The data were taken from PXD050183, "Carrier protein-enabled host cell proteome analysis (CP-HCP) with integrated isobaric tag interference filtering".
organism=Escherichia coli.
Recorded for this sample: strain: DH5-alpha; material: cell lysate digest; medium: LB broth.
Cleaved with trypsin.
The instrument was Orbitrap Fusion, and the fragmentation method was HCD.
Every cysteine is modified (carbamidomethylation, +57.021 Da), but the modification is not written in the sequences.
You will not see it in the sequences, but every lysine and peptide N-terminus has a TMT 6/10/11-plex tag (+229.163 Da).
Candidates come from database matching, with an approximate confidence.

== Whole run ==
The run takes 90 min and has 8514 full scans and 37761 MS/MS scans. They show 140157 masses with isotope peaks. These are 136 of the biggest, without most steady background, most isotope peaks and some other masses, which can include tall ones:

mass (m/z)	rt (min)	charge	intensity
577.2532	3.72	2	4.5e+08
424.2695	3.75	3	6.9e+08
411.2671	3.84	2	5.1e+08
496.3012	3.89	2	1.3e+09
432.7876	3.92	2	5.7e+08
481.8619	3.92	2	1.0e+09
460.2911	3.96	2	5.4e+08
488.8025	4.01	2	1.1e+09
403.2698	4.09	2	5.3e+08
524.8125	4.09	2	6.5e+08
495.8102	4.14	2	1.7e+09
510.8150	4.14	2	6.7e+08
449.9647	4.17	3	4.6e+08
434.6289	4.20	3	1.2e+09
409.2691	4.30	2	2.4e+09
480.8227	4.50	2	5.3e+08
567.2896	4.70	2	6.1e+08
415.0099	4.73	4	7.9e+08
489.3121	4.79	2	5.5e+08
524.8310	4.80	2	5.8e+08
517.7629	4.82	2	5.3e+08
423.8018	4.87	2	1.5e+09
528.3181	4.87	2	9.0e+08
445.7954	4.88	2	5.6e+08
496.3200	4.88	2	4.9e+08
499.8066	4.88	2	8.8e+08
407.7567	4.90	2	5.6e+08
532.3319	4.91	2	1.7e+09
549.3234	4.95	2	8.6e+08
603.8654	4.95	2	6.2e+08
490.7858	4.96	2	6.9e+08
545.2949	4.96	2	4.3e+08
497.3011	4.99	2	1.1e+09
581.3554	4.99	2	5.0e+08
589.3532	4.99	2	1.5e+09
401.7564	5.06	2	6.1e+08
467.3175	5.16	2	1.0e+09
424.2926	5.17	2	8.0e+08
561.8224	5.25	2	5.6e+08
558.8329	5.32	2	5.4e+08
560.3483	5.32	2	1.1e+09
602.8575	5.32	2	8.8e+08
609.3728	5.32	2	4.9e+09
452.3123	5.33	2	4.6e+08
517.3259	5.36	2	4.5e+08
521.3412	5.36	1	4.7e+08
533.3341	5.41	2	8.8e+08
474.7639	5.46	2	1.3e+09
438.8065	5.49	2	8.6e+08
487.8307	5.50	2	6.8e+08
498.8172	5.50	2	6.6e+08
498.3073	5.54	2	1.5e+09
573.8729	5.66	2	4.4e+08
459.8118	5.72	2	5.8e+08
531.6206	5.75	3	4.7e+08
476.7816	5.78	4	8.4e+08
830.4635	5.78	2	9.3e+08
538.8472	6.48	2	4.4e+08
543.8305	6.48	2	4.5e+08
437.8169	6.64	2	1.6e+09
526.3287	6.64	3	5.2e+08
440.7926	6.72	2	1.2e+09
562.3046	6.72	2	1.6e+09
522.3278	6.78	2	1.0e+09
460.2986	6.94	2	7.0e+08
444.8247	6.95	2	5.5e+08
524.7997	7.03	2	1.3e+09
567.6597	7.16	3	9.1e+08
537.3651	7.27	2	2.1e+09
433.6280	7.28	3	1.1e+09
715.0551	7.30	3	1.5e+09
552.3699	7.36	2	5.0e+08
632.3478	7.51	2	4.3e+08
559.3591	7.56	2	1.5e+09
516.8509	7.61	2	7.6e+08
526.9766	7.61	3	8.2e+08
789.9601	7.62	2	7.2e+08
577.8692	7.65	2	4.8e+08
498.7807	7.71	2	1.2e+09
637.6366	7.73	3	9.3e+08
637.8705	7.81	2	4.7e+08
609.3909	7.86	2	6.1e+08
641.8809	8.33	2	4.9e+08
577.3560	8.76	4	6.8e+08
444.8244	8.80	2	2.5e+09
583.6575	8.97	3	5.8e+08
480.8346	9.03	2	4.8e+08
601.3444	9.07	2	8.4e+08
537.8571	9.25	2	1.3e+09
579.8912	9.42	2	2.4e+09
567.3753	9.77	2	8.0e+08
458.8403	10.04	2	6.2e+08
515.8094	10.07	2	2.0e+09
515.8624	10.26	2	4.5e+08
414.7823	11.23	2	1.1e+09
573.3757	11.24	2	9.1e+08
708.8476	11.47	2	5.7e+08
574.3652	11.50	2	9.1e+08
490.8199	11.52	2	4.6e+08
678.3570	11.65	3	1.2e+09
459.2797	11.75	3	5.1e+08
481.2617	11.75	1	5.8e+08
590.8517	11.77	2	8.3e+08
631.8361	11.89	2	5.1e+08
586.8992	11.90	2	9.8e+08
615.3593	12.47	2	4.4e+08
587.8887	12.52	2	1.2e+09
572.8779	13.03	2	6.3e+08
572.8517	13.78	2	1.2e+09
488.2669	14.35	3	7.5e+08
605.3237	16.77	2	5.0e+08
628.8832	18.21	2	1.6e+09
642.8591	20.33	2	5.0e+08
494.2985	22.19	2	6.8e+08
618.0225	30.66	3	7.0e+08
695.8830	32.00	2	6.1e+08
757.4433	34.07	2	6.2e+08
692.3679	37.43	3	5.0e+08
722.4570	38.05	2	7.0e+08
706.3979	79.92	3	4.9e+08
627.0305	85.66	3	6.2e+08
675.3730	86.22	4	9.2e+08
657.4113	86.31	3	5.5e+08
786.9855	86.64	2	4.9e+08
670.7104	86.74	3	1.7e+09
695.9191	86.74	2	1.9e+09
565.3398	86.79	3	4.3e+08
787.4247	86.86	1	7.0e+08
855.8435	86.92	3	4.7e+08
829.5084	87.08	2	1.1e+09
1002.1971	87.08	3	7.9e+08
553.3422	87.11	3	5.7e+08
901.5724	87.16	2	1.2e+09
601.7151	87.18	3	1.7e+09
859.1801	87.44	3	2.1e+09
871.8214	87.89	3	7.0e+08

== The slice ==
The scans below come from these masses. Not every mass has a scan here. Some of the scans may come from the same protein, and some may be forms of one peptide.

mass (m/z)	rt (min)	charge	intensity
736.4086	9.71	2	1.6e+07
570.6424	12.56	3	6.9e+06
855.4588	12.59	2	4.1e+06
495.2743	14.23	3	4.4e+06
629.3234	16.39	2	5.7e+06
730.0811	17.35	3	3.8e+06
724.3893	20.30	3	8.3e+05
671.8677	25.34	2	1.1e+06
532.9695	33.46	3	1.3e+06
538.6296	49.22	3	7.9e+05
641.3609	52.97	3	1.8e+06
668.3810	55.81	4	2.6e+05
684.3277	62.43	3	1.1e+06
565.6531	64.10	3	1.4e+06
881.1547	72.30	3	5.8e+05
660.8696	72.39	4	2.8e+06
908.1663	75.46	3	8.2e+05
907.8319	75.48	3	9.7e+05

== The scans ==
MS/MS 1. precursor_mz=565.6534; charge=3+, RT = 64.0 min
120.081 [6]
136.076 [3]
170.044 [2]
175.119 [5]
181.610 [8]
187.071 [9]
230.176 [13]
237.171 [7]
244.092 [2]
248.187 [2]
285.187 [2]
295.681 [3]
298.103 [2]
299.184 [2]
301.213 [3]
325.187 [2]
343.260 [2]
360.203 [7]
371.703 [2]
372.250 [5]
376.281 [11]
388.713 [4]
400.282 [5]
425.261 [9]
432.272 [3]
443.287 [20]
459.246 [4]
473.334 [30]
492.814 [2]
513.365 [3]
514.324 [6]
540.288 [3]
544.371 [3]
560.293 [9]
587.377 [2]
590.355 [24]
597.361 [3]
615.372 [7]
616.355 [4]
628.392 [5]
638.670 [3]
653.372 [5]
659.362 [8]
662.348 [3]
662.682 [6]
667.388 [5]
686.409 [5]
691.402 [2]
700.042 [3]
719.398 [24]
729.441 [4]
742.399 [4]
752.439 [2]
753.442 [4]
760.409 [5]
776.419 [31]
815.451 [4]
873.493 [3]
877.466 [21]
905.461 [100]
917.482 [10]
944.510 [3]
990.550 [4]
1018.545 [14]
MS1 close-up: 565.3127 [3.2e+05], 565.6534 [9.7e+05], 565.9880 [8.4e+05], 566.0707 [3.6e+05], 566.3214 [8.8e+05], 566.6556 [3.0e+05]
Assignments:
- 175.119: y1
- 343.260: b1
- 400.282: b2
- 425.261: y3
- 514.324: b3
- 540.288: y4
- 587.377: a4
- 597.361: b4-H2O
- 615.372: b4
- 653.372: y5
- 686.409: b5
- 752.439: y6
- 815.451: b6
Top hit: LGNTAEQVIDHLR
Confidence: probable, 90%
Protein: Universal stress protein E (uspE, P0AAC2)

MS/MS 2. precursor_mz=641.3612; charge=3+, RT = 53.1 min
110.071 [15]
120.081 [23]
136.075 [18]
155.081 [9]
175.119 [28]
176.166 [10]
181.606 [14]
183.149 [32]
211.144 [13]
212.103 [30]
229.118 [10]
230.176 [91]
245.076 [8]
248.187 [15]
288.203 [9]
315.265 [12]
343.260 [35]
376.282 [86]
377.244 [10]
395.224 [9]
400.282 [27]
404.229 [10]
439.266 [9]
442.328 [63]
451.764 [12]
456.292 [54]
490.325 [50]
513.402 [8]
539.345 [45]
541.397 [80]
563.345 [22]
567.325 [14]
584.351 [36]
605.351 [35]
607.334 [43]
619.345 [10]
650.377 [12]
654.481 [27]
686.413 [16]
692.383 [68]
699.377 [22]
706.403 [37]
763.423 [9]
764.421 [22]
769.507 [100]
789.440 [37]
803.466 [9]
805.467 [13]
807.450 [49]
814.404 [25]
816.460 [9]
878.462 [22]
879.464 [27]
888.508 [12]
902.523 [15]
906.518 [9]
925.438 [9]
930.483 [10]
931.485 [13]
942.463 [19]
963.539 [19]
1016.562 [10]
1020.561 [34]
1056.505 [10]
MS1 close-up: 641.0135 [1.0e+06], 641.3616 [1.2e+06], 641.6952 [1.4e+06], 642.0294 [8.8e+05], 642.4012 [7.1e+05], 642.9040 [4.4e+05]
Assignments:
- 175.119: y1
- 288.203: y2
- 439.266: y4-NH3
- 456.292: y4
- 567.325: y5-NH3
- 584.351: y5
- 654.481: b4
- 699.377: y6
- 769.507: b5
- 814.404: y7
- 925.438: y8-NH3
- 942.463: y8
- 1056.505: y9
Top hit: LVVIDPNQDDQPALR
Confidence: secure, 99%
Protein: Universal stress protein E (uspE, P0AAC2)

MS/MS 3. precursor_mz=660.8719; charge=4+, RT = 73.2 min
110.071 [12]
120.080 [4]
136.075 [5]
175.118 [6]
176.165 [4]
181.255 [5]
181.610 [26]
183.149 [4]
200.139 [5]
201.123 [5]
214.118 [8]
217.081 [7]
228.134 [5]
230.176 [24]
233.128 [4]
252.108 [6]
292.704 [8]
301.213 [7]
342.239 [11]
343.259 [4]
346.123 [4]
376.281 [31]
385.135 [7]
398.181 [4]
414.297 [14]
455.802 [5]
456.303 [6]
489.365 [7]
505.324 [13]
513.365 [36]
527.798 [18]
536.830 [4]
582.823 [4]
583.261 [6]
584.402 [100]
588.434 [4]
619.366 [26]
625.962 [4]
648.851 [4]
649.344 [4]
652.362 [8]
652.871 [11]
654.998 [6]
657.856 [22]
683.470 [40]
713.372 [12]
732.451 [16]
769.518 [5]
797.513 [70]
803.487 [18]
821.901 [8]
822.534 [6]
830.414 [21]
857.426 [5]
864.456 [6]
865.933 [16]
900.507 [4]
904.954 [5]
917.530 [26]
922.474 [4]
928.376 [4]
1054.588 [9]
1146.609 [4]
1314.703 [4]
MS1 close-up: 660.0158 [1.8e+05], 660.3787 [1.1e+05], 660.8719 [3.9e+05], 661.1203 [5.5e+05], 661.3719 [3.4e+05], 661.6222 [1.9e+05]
Assignments:
- 110.071: imm. H
- 136.075: imm. Y
- 200.139: internal-NL-CO
- 214.118: internal-VN
- 217.081: internal-SE
- 228.134: internal-NL
- 252.108: internal-HN
- 301.213: b1
- 376.281: y1
- 398.181: internal-PYH
- 414.297: b2
- 505.324: y2
- 513.365: b3
- 527.798: y7²⁺
- 584.402: b4
- 619.366: y3
- 648.851: y9-H2O²⁺
- 649.344: y9-NH3²⁺
- 657.856: y9²⁺
- 683.470: b5
- 713.372: y10-H2O²⁺
- 732.451: y4
- 769.518: a6
- 797.513: b6
- 803.487: y5
- 821.901: y12-NH3²⁺
- 830.414: y12²⁺
- 857.426: y13-NH3²⁺
- 865.933: y13²⁺
- 900.507: y6-NH3
- 917.530: y6
- 922.474: y14²⁺
- 1054.588: y7
- 1314.703: y9
Top hit: ALVAVNLASEEPYHNALNEK
Confidence: secure, 99%
Protein: Universal stress protein E (uspE, P0AAC2)

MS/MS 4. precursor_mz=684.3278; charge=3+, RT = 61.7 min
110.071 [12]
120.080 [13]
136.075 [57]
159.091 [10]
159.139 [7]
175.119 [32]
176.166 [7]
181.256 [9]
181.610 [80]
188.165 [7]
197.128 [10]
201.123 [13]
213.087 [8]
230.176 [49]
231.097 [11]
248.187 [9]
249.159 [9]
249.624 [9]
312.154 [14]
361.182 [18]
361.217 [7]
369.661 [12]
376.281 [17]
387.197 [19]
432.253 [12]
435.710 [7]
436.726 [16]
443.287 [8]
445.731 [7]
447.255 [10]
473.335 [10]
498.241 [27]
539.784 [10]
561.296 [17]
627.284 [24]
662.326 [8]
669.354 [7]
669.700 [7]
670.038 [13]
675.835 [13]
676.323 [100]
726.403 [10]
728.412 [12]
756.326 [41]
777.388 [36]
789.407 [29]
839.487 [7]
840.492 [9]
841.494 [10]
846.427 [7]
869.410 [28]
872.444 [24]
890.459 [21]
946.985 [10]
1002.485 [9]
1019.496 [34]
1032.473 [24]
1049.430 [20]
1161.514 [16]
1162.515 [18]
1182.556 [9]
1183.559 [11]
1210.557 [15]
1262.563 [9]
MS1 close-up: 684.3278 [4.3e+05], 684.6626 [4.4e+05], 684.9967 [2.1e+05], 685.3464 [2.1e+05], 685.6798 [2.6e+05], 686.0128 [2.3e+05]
Assignments:
- 110.071: imm. H
- 136.075: imm. Y
- 175.119: y1
- 213.087: internal-TE-H2O
- 231.097: internal-TE
- 249.624: y4²⁺
- 361.182: y3
- 369.661: y6-H2O²⁺
- 498.241: y4
- 627.284: y5
- 676.323: b4
- 756.326: y6
- 789.407: b5
- 869.410: y7
- 872.444: b6-H2O
- 1019.496: b7
- 1032.473: y8
- 1161.514: y9
- 1162.515: y9 isotope
- 1182.556: b8
- 1183.559: b8 isotope
- 1262.563: y10
Top hit: MAEDLTEYLEEHGER
Confidence: secure, 99%
Protein: UvrABC system protein B (uvrB, P0A8F9)

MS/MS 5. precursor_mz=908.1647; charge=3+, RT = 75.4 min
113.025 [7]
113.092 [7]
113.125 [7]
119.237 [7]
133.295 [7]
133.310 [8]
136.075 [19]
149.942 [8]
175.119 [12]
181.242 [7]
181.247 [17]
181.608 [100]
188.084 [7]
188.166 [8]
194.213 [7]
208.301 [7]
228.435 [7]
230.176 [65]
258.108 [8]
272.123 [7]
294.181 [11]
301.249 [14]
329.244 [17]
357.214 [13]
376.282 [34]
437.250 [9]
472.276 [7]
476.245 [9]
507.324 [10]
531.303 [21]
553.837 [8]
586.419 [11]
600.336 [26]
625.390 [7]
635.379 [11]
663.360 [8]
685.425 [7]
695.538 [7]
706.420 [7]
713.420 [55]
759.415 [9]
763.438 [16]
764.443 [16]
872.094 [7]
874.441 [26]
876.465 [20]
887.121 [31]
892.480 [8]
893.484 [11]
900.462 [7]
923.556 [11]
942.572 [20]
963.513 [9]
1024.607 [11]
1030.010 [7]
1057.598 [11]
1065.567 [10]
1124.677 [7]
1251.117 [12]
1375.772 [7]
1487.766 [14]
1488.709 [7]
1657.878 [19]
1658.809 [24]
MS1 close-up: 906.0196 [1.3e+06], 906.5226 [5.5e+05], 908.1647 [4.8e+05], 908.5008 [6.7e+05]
Assignments:
- 136.075: imm. Y
- 258.108: internal-AEG
- 376.282: y1
- 472.276: b2
- 507.324: y2
- 600.336: b3
- 635.379: y3
- 685.425: a4
- 706.420: y4
- 713.420: b4
- 763.438: y5
- 764.443: y5 isotope
- 892.480: y6
- 893.484: y6 isotope
- 923.556: b6
- 963.513: y7
- 1024.607: b7
Top hit: NQQLPLTVSYVGQTAEGAQMK isolated at M+1
Confidence: probable, 95%
Other contenders: NQQLPLTVSYVGQ(deam)TAEGAQMK [outside chance, 5%]
A deamidated peptide is hard to tell from a heavier isotope of the unmodified one.
Protein: Chain length determinant protein (wzzB, P76372)

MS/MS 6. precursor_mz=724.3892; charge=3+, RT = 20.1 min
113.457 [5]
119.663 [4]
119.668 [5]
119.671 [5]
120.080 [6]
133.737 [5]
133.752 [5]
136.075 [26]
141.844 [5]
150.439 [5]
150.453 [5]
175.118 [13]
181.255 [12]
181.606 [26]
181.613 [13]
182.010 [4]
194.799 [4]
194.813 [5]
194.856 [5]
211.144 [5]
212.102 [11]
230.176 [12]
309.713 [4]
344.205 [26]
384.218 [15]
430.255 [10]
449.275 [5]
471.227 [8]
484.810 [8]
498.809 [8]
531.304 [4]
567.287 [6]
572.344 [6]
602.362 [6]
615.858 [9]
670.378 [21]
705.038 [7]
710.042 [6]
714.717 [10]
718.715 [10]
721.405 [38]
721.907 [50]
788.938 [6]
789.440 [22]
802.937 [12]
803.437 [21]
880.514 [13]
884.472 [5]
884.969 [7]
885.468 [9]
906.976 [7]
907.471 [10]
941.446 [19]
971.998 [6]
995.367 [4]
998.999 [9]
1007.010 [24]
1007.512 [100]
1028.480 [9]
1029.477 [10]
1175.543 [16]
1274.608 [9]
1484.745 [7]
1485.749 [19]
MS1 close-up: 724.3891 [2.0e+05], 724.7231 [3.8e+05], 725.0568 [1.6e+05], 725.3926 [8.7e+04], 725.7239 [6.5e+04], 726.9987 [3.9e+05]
Assignments:
- 120.080: imm. F
- 136.075: imm. Y
- 175.118: y1
- 344.205: b4²⁺
- 384.218: b5-NH3²⁺
- 430.255: b2
- 449.275: b6²⁺
- 471.227: y7²⁺
- 498.809: b7²⁺
- 531.304: b3
- 567.287: y4
- 572.344: b8²⁺
- 615.858: b9²⁺
- 670.378: b4-NH3
- 718.715: precursor-NH3³⁺
- 721.405: b11²⁺
- 721.907: b11²⁺ isotope
- 802.937: b12²⁺
- 803.437: b12²⁺ isotope
- 880.514: b6-NH3
- 884.472: b13²⁺
- 884.969: b13²⁺ isotope
- 885.468: b13²⁺ 2nd isotope
- 906.976: y15²⁺
- 907.471: y15²⁺ isotope
- 941.446: y7
- 1028.480: y8
- 1029.477: y8 isotope
- 1175.543: y9
- 1274.608: y10
- 1484.745: y12
Top hit: EATRPLVFSPNYYQTR
Confidence: secure, 99%
Protein: Chain length determinant protein (wzzB, P76372)

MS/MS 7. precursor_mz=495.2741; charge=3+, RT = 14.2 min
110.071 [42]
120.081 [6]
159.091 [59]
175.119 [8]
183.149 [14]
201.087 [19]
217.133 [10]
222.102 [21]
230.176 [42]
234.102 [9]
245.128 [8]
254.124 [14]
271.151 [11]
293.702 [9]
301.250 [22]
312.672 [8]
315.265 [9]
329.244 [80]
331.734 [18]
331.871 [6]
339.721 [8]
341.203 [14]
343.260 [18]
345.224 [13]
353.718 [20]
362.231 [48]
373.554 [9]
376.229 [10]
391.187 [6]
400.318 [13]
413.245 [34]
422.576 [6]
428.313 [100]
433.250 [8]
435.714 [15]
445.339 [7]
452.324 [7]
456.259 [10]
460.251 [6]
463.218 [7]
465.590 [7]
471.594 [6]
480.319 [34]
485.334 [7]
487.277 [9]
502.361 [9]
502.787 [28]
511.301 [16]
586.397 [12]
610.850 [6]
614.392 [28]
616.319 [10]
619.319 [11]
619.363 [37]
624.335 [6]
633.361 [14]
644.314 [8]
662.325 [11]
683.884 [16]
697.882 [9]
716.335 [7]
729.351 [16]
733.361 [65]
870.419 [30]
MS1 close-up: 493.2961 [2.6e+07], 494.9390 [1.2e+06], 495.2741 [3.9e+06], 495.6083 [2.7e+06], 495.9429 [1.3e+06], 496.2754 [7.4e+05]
Assignments:
- 110.071: imm. H
- 120.081: imm. F
- 159.091: imm. W
- 201.087: y2-H2O
- 217.133: internal-PF-CO
- 245.128: internal-PF
- 271.151: internal-NR
- 301.250: a1
- 329.244: b1
- 376.229: b4²⁺
- 400.318: a2
- 428.313: b2
- 433.250: b5²⁺
- 435.714: y7²⁺
- 463.218: y4
- 502.787: b6-NH3²⁺
- 511.301: b6²⁺
- 586.397: a3
- 614.392: b3
- 619.319: y5
- 633.361: b8²⁺
- 697.882: b9²⁺
- 716.335: y6-NH3
- 733.361: y6
- 870.419: y7
Top hit: VVWHNRPFEA
Confidence: secure, 99%
Protein: Universal stress protein E (uspE, P0AAC2)

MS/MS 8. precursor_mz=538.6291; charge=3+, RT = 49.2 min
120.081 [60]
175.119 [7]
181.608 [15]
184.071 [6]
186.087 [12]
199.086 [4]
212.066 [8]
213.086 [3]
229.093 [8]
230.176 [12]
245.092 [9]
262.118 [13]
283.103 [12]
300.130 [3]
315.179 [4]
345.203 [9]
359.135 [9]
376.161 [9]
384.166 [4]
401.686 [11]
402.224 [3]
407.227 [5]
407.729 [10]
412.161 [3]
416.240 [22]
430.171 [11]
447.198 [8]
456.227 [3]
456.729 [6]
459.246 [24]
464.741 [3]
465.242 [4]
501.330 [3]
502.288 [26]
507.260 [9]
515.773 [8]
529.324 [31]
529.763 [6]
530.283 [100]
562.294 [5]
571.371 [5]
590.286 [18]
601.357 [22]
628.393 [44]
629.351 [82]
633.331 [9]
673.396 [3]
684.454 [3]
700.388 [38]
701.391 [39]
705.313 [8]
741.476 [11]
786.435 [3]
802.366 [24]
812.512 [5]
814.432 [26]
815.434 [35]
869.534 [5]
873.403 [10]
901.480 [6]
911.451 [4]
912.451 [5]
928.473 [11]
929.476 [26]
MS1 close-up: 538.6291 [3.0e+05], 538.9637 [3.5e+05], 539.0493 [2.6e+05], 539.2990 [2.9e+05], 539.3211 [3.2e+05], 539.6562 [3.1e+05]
Assignments:
- 120.081: imm. F
- 175.119: y1
- 401.686: y6²⁺
- 459.246: y3
- 590.286: y4
- 628.393: b4
- 705.313: y5
- 741.476: b5
- 802.366: y6
- 812.512: b6
- 873.403: y7
Top hit: ADIVIAPDMHFR
Confidence: secure, 99%
Protein: HTH-type transcriptional regulator YhaJ (yhaJ, P67661)

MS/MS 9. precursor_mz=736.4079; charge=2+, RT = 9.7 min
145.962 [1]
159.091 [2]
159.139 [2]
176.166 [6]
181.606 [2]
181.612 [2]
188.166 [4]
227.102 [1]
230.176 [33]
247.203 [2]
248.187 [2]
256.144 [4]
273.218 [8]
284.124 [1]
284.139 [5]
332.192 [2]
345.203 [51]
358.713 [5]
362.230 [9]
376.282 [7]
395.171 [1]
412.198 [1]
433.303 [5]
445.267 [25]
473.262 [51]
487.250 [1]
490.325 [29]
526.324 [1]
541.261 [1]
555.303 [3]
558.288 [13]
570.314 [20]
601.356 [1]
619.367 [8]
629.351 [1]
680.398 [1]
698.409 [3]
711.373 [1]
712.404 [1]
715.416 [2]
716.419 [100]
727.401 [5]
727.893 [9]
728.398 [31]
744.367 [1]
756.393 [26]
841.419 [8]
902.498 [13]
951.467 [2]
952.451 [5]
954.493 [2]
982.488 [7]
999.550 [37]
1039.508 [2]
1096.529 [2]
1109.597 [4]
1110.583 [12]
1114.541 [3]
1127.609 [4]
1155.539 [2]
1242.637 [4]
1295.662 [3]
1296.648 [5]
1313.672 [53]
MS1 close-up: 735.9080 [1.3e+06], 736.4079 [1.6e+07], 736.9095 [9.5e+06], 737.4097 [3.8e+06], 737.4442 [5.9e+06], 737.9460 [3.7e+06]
Assignments:
- 159.091: imm. W
- 227.102: internal-PE
- 256.144: internal-PW-CO
- 284.124: internal-PEG
- 284.139: internal-PW
- 345.203: b1
- 358.713: y5²⁺
- 376.282: y1
- 412.198: internal-QPW
- 433.303: y2
- 445.267: a2
- 473.262: b2
- 490.325: y3
- 555.303: y8-H2O²⁺
- 570.314: b3
- 601.356: y4-H2O
- 619.367: y4
- 698.409: y5-H2O
- 716.419: y5
- 727.401: precursor-H2O²⁺
- 727.893: precursor-NH3²⁺
- 728.398: a4
- 756.393: b4
- 902.498: y6
- 954.493: a6
- 982.488: b6
- 999.550: y7
- 1039.508: b7
- 1096.529: b8
- 1109.597: y8-H2O
- 1110.583: y8-NH3
- 1127.609: y8
Top hit: DQPWPEGGK
Confidence: secure, 99%
Protein: Universal stress protein E (uspE, P0AAC2)

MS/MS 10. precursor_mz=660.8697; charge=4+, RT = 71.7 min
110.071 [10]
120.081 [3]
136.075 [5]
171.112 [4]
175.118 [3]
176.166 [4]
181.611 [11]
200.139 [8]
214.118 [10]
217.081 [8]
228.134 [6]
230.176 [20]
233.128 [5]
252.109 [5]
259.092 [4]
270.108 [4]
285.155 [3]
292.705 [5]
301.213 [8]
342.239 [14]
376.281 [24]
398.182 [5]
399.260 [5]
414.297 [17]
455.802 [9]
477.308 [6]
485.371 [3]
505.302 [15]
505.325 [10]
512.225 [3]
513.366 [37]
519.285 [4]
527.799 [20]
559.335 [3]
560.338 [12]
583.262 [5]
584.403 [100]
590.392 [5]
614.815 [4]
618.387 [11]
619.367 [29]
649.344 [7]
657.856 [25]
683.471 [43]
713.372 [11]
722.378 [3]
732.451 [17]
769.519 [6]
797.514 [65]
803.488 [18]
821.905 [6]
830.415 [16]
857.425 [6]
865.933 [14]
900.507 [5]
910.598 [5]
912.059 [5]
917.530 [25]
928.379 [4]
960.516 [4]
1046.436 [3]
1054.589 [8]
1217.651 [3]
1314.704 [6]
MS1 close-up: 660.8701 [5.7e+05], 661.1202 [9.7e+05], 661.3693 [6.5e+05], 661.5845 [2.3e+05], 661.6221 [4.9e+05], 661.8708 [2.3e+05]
The same precursor as scan 3, but 2 min earlier. Shared peaks include scan 3's y5, y6, y7, y7²⁺, y9, y9²⁺, y12²⁺ and y13²⁺.
Assignments:
- 110.071: imm. H
- 136.075: imm. Y
- 171.112: internal-VA
- 200.139: internal-NL-CO
- 214.118: internal-VN
- 217.081: internal-SE
- 228.134: internal-NL
- 252.109: internal-HN
- 259.092: internal-EE
- 285.155: internal-AVN
- 301.213: b1
- 376.281: y1
- 414.297: b2
- 485.371: a3
- 505.325: y2
- 512.225: internal-PYHN
- 513.366: b3
- 519.285: y7-NH3²⁺
- 527.799: y7²⁺
- 584.403: b4
- 619.367: y3
- 649.344: y9-NH3²⁺
- 657.856: y9²⁺
- 683.471: b5
- 713.372: y10-H2O²⁺
- 722.378: y10²⁺
- 732.451: y4
- 769.519: a6
- 797.514: b6
- 803.488: y5
- 821.905: y12-NH3²⁺
- 830.415: y12²⁺
- 857.425: y13-NH3²⁺
- 865.933: y13²⁺
- 900.507: y6-NH3
- 910.598: b7
- 917.530: y6
- 1054.589: y7
- 1217.651: y8
- 1314.704: y9
Top hit: ALVAVNLASEEPYHNALNEK
Confidence: secure, 99%
Protein: Universal stress protein E (uspE, P0AAC2)

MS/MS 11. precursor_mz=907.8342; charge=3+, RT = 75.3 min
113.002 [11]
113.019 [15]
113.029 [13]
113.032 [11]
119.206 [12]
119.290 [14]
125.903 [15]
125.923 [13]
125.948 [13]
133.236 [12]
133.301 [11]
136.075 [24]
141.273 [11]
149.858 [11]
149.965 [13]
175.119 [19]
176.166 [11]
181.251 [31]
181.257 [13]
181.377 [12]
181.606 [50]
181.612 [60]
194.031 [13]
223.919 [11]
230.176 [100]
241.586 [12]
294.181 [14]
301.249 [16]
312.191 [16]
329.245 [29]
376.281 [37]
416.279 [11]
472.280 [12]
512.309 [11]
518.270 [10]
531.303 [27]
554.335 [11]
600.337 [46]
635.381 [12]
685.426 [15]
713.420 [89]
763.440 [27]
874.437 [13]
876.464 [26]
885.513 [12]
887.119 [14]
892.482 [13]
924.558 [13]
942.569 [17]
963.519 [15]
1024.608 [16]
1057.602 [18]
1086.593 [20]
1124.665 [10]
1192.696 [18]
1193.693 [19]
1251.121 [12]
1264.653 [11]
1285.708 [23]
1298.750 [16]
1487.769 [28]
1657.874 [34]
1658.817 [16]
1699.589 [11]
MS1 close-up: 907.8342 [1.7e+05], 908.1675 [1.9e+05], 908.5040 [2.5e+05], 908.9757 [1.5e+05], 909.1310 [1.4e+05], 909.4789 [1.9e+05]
Assignments:
- 136.075: imm. Y
- 376.281: y1
- 472.280: b2
- 600.337: b3
- 635.381: y3
- 685.426: a4
- 713.420: b4
- 763.440: y5
- 892.482: y6
- 963.519: y7
- 1024.608: b7
- 1192.696: b9-H2O
- 1193.693: b9-NH3
Top hit: NQQLPLTVSYVGQTAEGAQMK
Confidence: probable, 90%
Protein: Chain length determinant protein (wzzB, P76372)

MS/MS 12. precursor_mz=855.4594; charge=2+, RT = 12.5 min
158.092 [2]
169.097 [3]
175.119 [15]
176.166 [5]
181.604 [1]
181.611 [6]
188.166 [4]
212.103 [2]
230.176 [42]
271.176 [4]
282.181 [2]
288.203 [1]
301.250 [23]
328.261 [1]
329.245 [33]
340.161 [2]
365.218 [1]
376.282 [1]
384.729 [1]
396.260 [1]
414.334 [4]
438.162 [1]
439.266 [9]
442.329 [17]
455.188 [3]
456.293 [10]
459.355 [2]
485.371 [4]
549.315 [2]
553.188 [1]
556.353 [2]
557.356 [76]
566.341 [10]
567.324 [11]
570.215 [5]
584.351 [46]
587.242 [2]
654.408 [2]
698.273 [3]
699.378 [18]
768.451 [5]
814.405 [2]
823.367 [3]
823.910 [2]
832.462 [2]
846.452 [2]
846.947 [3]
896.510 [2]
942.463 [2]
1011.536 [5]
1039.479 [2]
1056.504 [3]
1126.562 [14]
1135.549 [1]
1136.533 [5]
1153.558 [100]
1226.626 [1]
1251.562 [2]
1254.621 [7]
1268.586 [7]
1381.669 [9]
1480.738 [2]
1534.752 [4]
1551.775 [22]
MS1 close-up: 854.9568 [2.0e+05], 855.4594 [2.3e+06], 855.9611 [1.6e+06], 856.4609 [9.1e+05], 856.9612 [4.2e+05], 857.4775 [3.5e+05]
Compared with scan 2, this peptide measures about 212.16 Da lighter. Shared peaks include that scan's y1, y2, y4, y5, y6, y7, y8 and y9. Moved by the same mass: that scan's b4 to 442.329 (b2 here), b5 to 557.356 (b3 here).
Assignments:
- 158.092: y1-NH3
- 169.097: internal-PA
- 175.119: y1
- 212.103: internal-PN
- 271.176: y2-NH3
- 282.181: internal-PAL
- 288.203: y2
- 340.161: internal-PNQ
- 414.334: a2
- 439.266: y4-NH3
- 442.329: b2
- 455.188: internal-DPNQ
- 456.293: y4
- 557.356: b3
- 567.324: y5-NH3
- 570.215: internal-PNQDD
- 584.351: y5
- 654.408: b4
- 698.273: internal-PNQDDQ
- 699.378: y6
- 768.451: b5
- 814.405: y7
- 846.452: precursor-H2O²⁺
- 846.947: precursor-NH3²⁺
- 896.510: b6
- 942.463: y8
- 1011.536: b7
- 1039.479: y9-NH3
- 1056.504: y9
- 1126.562: b8
- 1135.549: y10-H2O
- 1136.533: y10-NH3
- 1153.558: y10
- 1226.626: a9
- 1251.562: y11-NH3
- 1254.621: b9
- 1268.586: y11
- 1381.669: y12
Top hit: VIDPNQDDQPALR
Confidence: secure, 99%
Protein: Universal stress protein E (uspE, P0AAC2)

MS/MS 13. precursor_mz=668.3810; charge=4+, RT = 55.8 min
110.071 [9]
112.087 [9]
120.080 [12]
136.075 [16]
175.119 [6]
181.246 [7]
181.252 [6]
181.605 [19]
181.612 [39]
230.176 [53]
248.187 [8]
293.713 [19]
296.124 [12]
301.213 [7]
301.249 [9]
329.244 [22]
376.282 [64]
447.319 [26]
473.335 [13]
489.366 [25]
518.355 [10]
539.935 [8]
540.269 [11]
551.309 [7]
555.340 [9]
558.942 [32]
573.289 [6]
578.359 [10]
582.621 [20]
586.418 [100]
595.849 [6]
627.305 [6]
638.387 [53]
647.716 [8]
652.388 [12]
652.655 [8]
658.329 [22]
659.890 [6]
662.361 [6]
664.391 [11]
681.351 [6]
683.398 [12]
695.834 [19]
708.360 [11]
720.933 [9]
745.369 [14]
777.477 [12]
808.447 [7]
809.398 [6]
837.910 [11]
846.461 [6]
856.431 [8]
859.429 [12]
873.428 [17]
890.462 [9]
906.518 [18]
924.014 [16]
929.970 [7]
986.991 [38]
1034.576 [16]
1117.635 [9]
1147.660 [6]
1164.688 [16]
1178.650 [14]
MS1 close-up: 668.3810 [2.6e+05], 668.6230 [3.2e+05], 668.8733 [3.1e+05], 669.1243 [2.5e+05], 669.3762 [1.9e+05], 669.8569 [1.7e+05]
Assignments: nothing assigned
Top hit: unidentified

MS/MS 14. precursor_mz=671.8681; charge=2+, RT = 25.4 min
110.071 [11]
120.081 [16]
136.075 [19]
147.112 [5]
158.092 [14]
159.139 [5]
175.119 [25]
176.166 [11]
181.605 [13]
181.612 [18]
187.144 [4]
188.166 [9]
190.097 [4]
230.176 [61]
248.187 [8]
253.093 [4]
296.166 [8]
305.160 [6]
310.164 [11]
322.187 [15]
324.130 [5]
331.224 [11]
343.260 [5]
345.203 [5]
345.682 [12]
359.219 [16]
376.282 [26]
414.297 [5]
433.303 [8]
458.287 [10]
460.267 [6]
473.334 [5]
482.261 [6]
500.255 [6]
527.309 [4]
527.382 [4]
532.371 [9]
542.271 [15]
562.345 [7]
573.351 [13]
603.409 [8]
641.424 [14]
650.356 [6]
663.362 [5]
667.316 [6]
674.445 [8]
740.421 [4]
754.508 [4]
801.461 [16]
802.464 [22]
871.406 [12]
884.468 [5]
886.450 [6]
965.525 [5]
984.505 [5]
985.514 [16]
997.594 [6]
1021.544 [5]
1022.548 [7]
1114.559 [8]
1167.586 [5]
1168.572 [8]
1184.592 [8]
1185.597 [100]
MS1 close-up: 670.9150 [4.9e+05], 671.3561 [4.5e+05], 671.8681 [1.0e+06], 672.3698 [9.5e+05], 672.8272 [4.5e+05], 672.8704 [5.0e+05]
Assignments:
- 120.081: imm. F
- 136.075: imm. Y
- 158.092: y1-NH3
- 175.119: y1
- 305.160: y2-NH3
- 322.187: y2
- 331.224: a1
- 359.219: b1
- 460.267: b2
- 542.271: y4
- 573.351: b3
- 663.362: precursor-NH3²⁺
- 801.461: b5
- 984.505: y8
- 1021.544: b7
Top hit: ETLVEYGFR
Confidence: secure, 98%
Protein: UvrABC system protein B (uvrB, P0A8F9)

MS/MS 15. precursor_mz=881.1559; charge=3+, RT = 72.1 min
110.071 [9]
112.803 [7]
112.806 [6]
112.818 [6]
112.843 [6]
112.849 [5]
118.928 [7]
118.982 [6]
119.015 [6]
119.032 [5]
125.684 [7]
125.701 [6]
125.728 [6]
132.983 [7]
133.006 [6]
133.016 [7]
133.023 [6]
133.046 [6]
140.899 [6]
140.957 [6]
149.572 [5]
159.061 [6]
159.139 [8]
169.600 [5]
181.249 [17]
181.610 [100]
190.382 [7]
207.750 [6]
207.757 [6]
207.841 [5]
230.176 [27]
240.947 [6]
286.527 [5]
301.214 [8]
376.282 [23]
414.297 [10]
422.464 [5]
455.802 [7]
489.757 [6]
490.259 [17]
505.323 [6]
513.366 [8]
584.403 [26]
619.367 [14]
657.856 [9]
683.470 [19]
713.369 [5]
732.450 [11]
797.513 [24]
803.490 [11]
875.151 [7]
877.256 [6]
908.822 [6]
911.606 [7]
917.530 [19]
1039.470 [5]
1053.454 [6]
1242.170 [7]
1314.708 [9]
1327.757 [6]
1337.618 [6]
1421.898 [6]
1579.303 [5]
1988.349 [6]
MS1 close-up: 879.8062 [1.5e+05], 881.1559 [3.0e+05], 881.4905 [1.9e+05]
Assignments:
- 110.071: imm. H
- 301.214: b1
- 376.282: y1
- 414.297: b2
- 505.323: y2
- 513.366: b3
- 584.403: b4
- 619.367: y3
- 657.856: y9²⁺
- 683.470: b5
- 713.369: y10-H2O²⁺
- 732.450: y4
- 797.513: b6
- 803.490: y5
- 875.151: precursor-NH3³⁺
- 917.530: y6
- 1314.708: y9
Top hit: ALVAVNLASEEPYHNALNEK isolated at M+1
Confidence: secure, 99%
Protein: Universal stress protein E (uspE, P0AAC2)

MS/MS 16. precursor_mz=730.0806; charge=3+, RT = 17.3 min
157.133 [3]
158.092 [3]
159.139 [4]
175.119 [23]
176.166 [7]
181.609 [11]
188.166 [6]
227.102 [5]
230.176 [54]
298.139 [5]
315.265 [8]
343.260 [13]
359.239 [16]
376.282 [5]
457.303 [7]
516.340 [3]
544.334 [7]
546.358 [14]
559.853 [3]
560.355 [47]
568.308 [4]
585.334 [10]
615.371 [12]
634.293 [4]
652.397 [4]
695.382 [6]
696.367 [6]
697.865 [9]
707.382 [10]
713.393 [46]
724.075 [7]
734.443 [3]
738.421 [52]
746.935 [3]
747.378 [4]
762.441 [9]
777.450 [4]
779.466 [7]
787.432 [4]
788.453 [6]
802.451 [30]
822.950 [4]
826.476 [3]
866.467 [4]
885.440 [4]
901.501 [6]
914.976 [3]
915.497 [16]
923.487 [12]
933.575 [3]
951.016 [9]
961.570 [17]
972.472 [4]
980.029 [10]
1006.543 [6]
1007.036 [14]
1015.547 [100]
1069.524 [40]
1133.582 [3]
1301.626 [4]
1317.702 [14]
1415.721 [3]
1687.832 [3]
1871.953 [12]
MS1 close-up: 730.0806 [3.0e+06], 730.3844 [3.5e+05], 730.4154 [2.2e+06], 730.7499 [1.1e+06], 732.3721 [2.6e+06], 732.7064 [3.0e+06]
Assignments:
- 158.092: y1-NH3
- 175.119: y1
- 227.102: internal-PE
- 298.139: internal-PEA
- 315.265: a1
- 343.260: b1
- 359.239: y3
- 457.303: b2
- 516.340: a3
- 544.334: b3
- 560.355: b6²⁺
- 568.308: y5-NH3
- 585.334: y5
- 615.371: b4
- 652.397: b8²⁺
- 695.382: y6-H2O
- 696.367: y6-NH3
- 713.393: y6
- 724.075: precursor-H2O³⁺
- 734.443: a5
- 738.421: b10²⁺
- 762.441: b5
- 787.432: y12²⁺
- 802.451: b11²⁺
- 822.950: y13²⁺
- 866.467: y14²⁺
- 885.440: y8
- 914.976: y15-NH3²⁺
- 915.497: b13²⁺
- 923.487: y15²⁺
- 951.016: b14²⁺
- 972.472: y9
- 1069.524: y10
Top hit: LNSAFKPSGDQPEAIR
Confidence: secure, 99%
Protein: UvrABC system protein B (uvrB, P0A8F9)

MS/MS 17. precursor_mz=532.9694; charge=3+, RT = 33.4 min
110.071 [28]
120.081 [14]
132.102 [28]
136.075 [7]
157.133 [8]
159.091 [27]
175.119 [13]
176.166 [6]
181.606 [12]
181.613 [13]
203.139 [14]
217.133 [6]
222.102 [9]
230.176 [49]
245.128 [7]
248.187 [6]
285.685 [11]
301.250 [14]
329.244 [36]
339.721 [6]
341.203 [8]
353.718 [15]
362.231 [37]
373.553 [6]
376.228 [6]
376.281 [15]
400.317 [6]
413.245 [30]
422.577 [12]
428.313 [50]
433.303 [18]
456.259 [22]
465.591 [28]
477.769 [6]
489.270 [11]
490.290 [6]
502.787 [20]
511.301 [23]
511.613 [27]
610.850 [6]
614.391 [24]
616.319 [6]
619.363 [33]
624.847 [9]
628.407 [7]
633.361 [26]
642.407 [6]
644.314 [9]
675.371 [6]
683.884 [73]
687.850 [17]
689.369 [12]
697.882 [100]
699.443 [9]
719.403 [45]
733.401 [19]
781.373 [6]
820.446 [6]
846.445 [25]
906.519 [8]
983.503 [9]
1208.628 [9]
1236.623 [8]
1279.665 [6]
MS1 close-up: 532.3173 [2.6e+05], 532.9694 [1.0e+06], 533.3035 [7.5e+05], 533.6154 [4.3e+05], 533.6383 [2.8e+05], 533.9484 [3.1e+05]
Compared with scan 7, the neutral mass is about 113.09 Da heavier. Shared peaks include scan 7's b1, b2, b3, b4²⁺, b6²⁺, b8²⁺ and b9²⁺. Moved by the same mass: scan 7's y6 to 846.445 (y7 here), y7 to 983.503 (y8 here).
Assignments:
- 110.071: imm. H
- 120.081: imm. F
- 132.102: y1
- 159.091: imm. W
- 203.139: y2
- 217.133: internal-PF-CO
- 245.128: internal-PF
- 301.250: a1
- 329.244: b1
- 376.228: b4²⁺
- 400.317: a2
- 428.313: b2
- 502.787: b6-NH3²⁺
- 511.301: b6²⁺
- 614.391: b3
- 624.847: b8-NH3²⁺
- 633.361: b8²⁺
- 689.369: b9-NH3²⁺
- 697.882: b9²⁺
- 733.401: b10²⁺
- 846.445: y7
- 983.503: y8
Top hit: VVWHNRPFEAI
Confidence: secure, 99%
Protein: Universal stress protein E (uspE, P0AAC2)

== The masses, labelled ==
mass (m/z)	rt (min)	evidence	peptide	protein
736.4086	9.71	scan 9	DQPWPEGGK	uspE
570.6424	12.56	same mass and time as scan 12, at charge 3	VIDPNQDDQPALR	uspE
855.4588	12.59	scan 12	VIDPNQDDQPALR	uspE
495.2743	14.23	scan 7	VVWHNRPFEA	uspE
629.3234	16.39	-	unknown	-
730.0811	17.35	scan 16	LNSAFKPSGDQPEAIR	uvrB
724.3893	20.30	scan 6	EATRPLVFSPNYYQTR	wzzB
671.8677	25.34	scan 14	ETLVEYGFR	uvrB
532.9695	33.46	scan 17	VVWHNRPFEAI	uspE
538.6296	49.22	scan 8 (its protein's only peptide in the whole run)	ADIVIAPDMHFR	yhaJ (rests on one peptide)
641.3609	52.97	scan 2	LVVIDPNQDDQPALR	uspE
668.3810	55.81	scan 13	unknown	-
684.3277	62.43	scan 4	MAEDLTEYLEEHGER	uvrB
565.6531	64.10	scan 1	LGNTAEQVIDHLR	uspE
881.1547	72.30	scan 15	ALVAVNLASEEPYHNALNEK isolated at M+1	uspE
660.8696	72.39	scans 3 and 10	ALVAVNLASEEPYHNALNEK	uspE
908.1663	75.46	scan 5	NQQLPLTVSYVGQTAEGAQMK isolated at M+1	wzzB
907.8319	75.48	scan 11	NQQLPLTVSYVGQTAEGAQMK	wzzB

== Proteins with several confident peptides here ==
- Scans 1, 2, 3, 7, 9, 10, 12, 15 and 17: 7 peptides of Universal stress protein E (uspE, P0AAC2). These scans cover residues 8-22, 90-100, 147-175 and 281-293 of its 316 residues.
- Scans 4, 14 and 16: 3 peptides of UvrABC system protein B (uvrB, P0A8F9). These scans cover residues 7-22, 359-367 and 458-472 of its 673 residues.
- Scans 5, 6 and 11: 2 peptides of Chain length determinant protein (wzzB, P76372). These scans cover residues 127-147 and 244-259 of its 326 residues.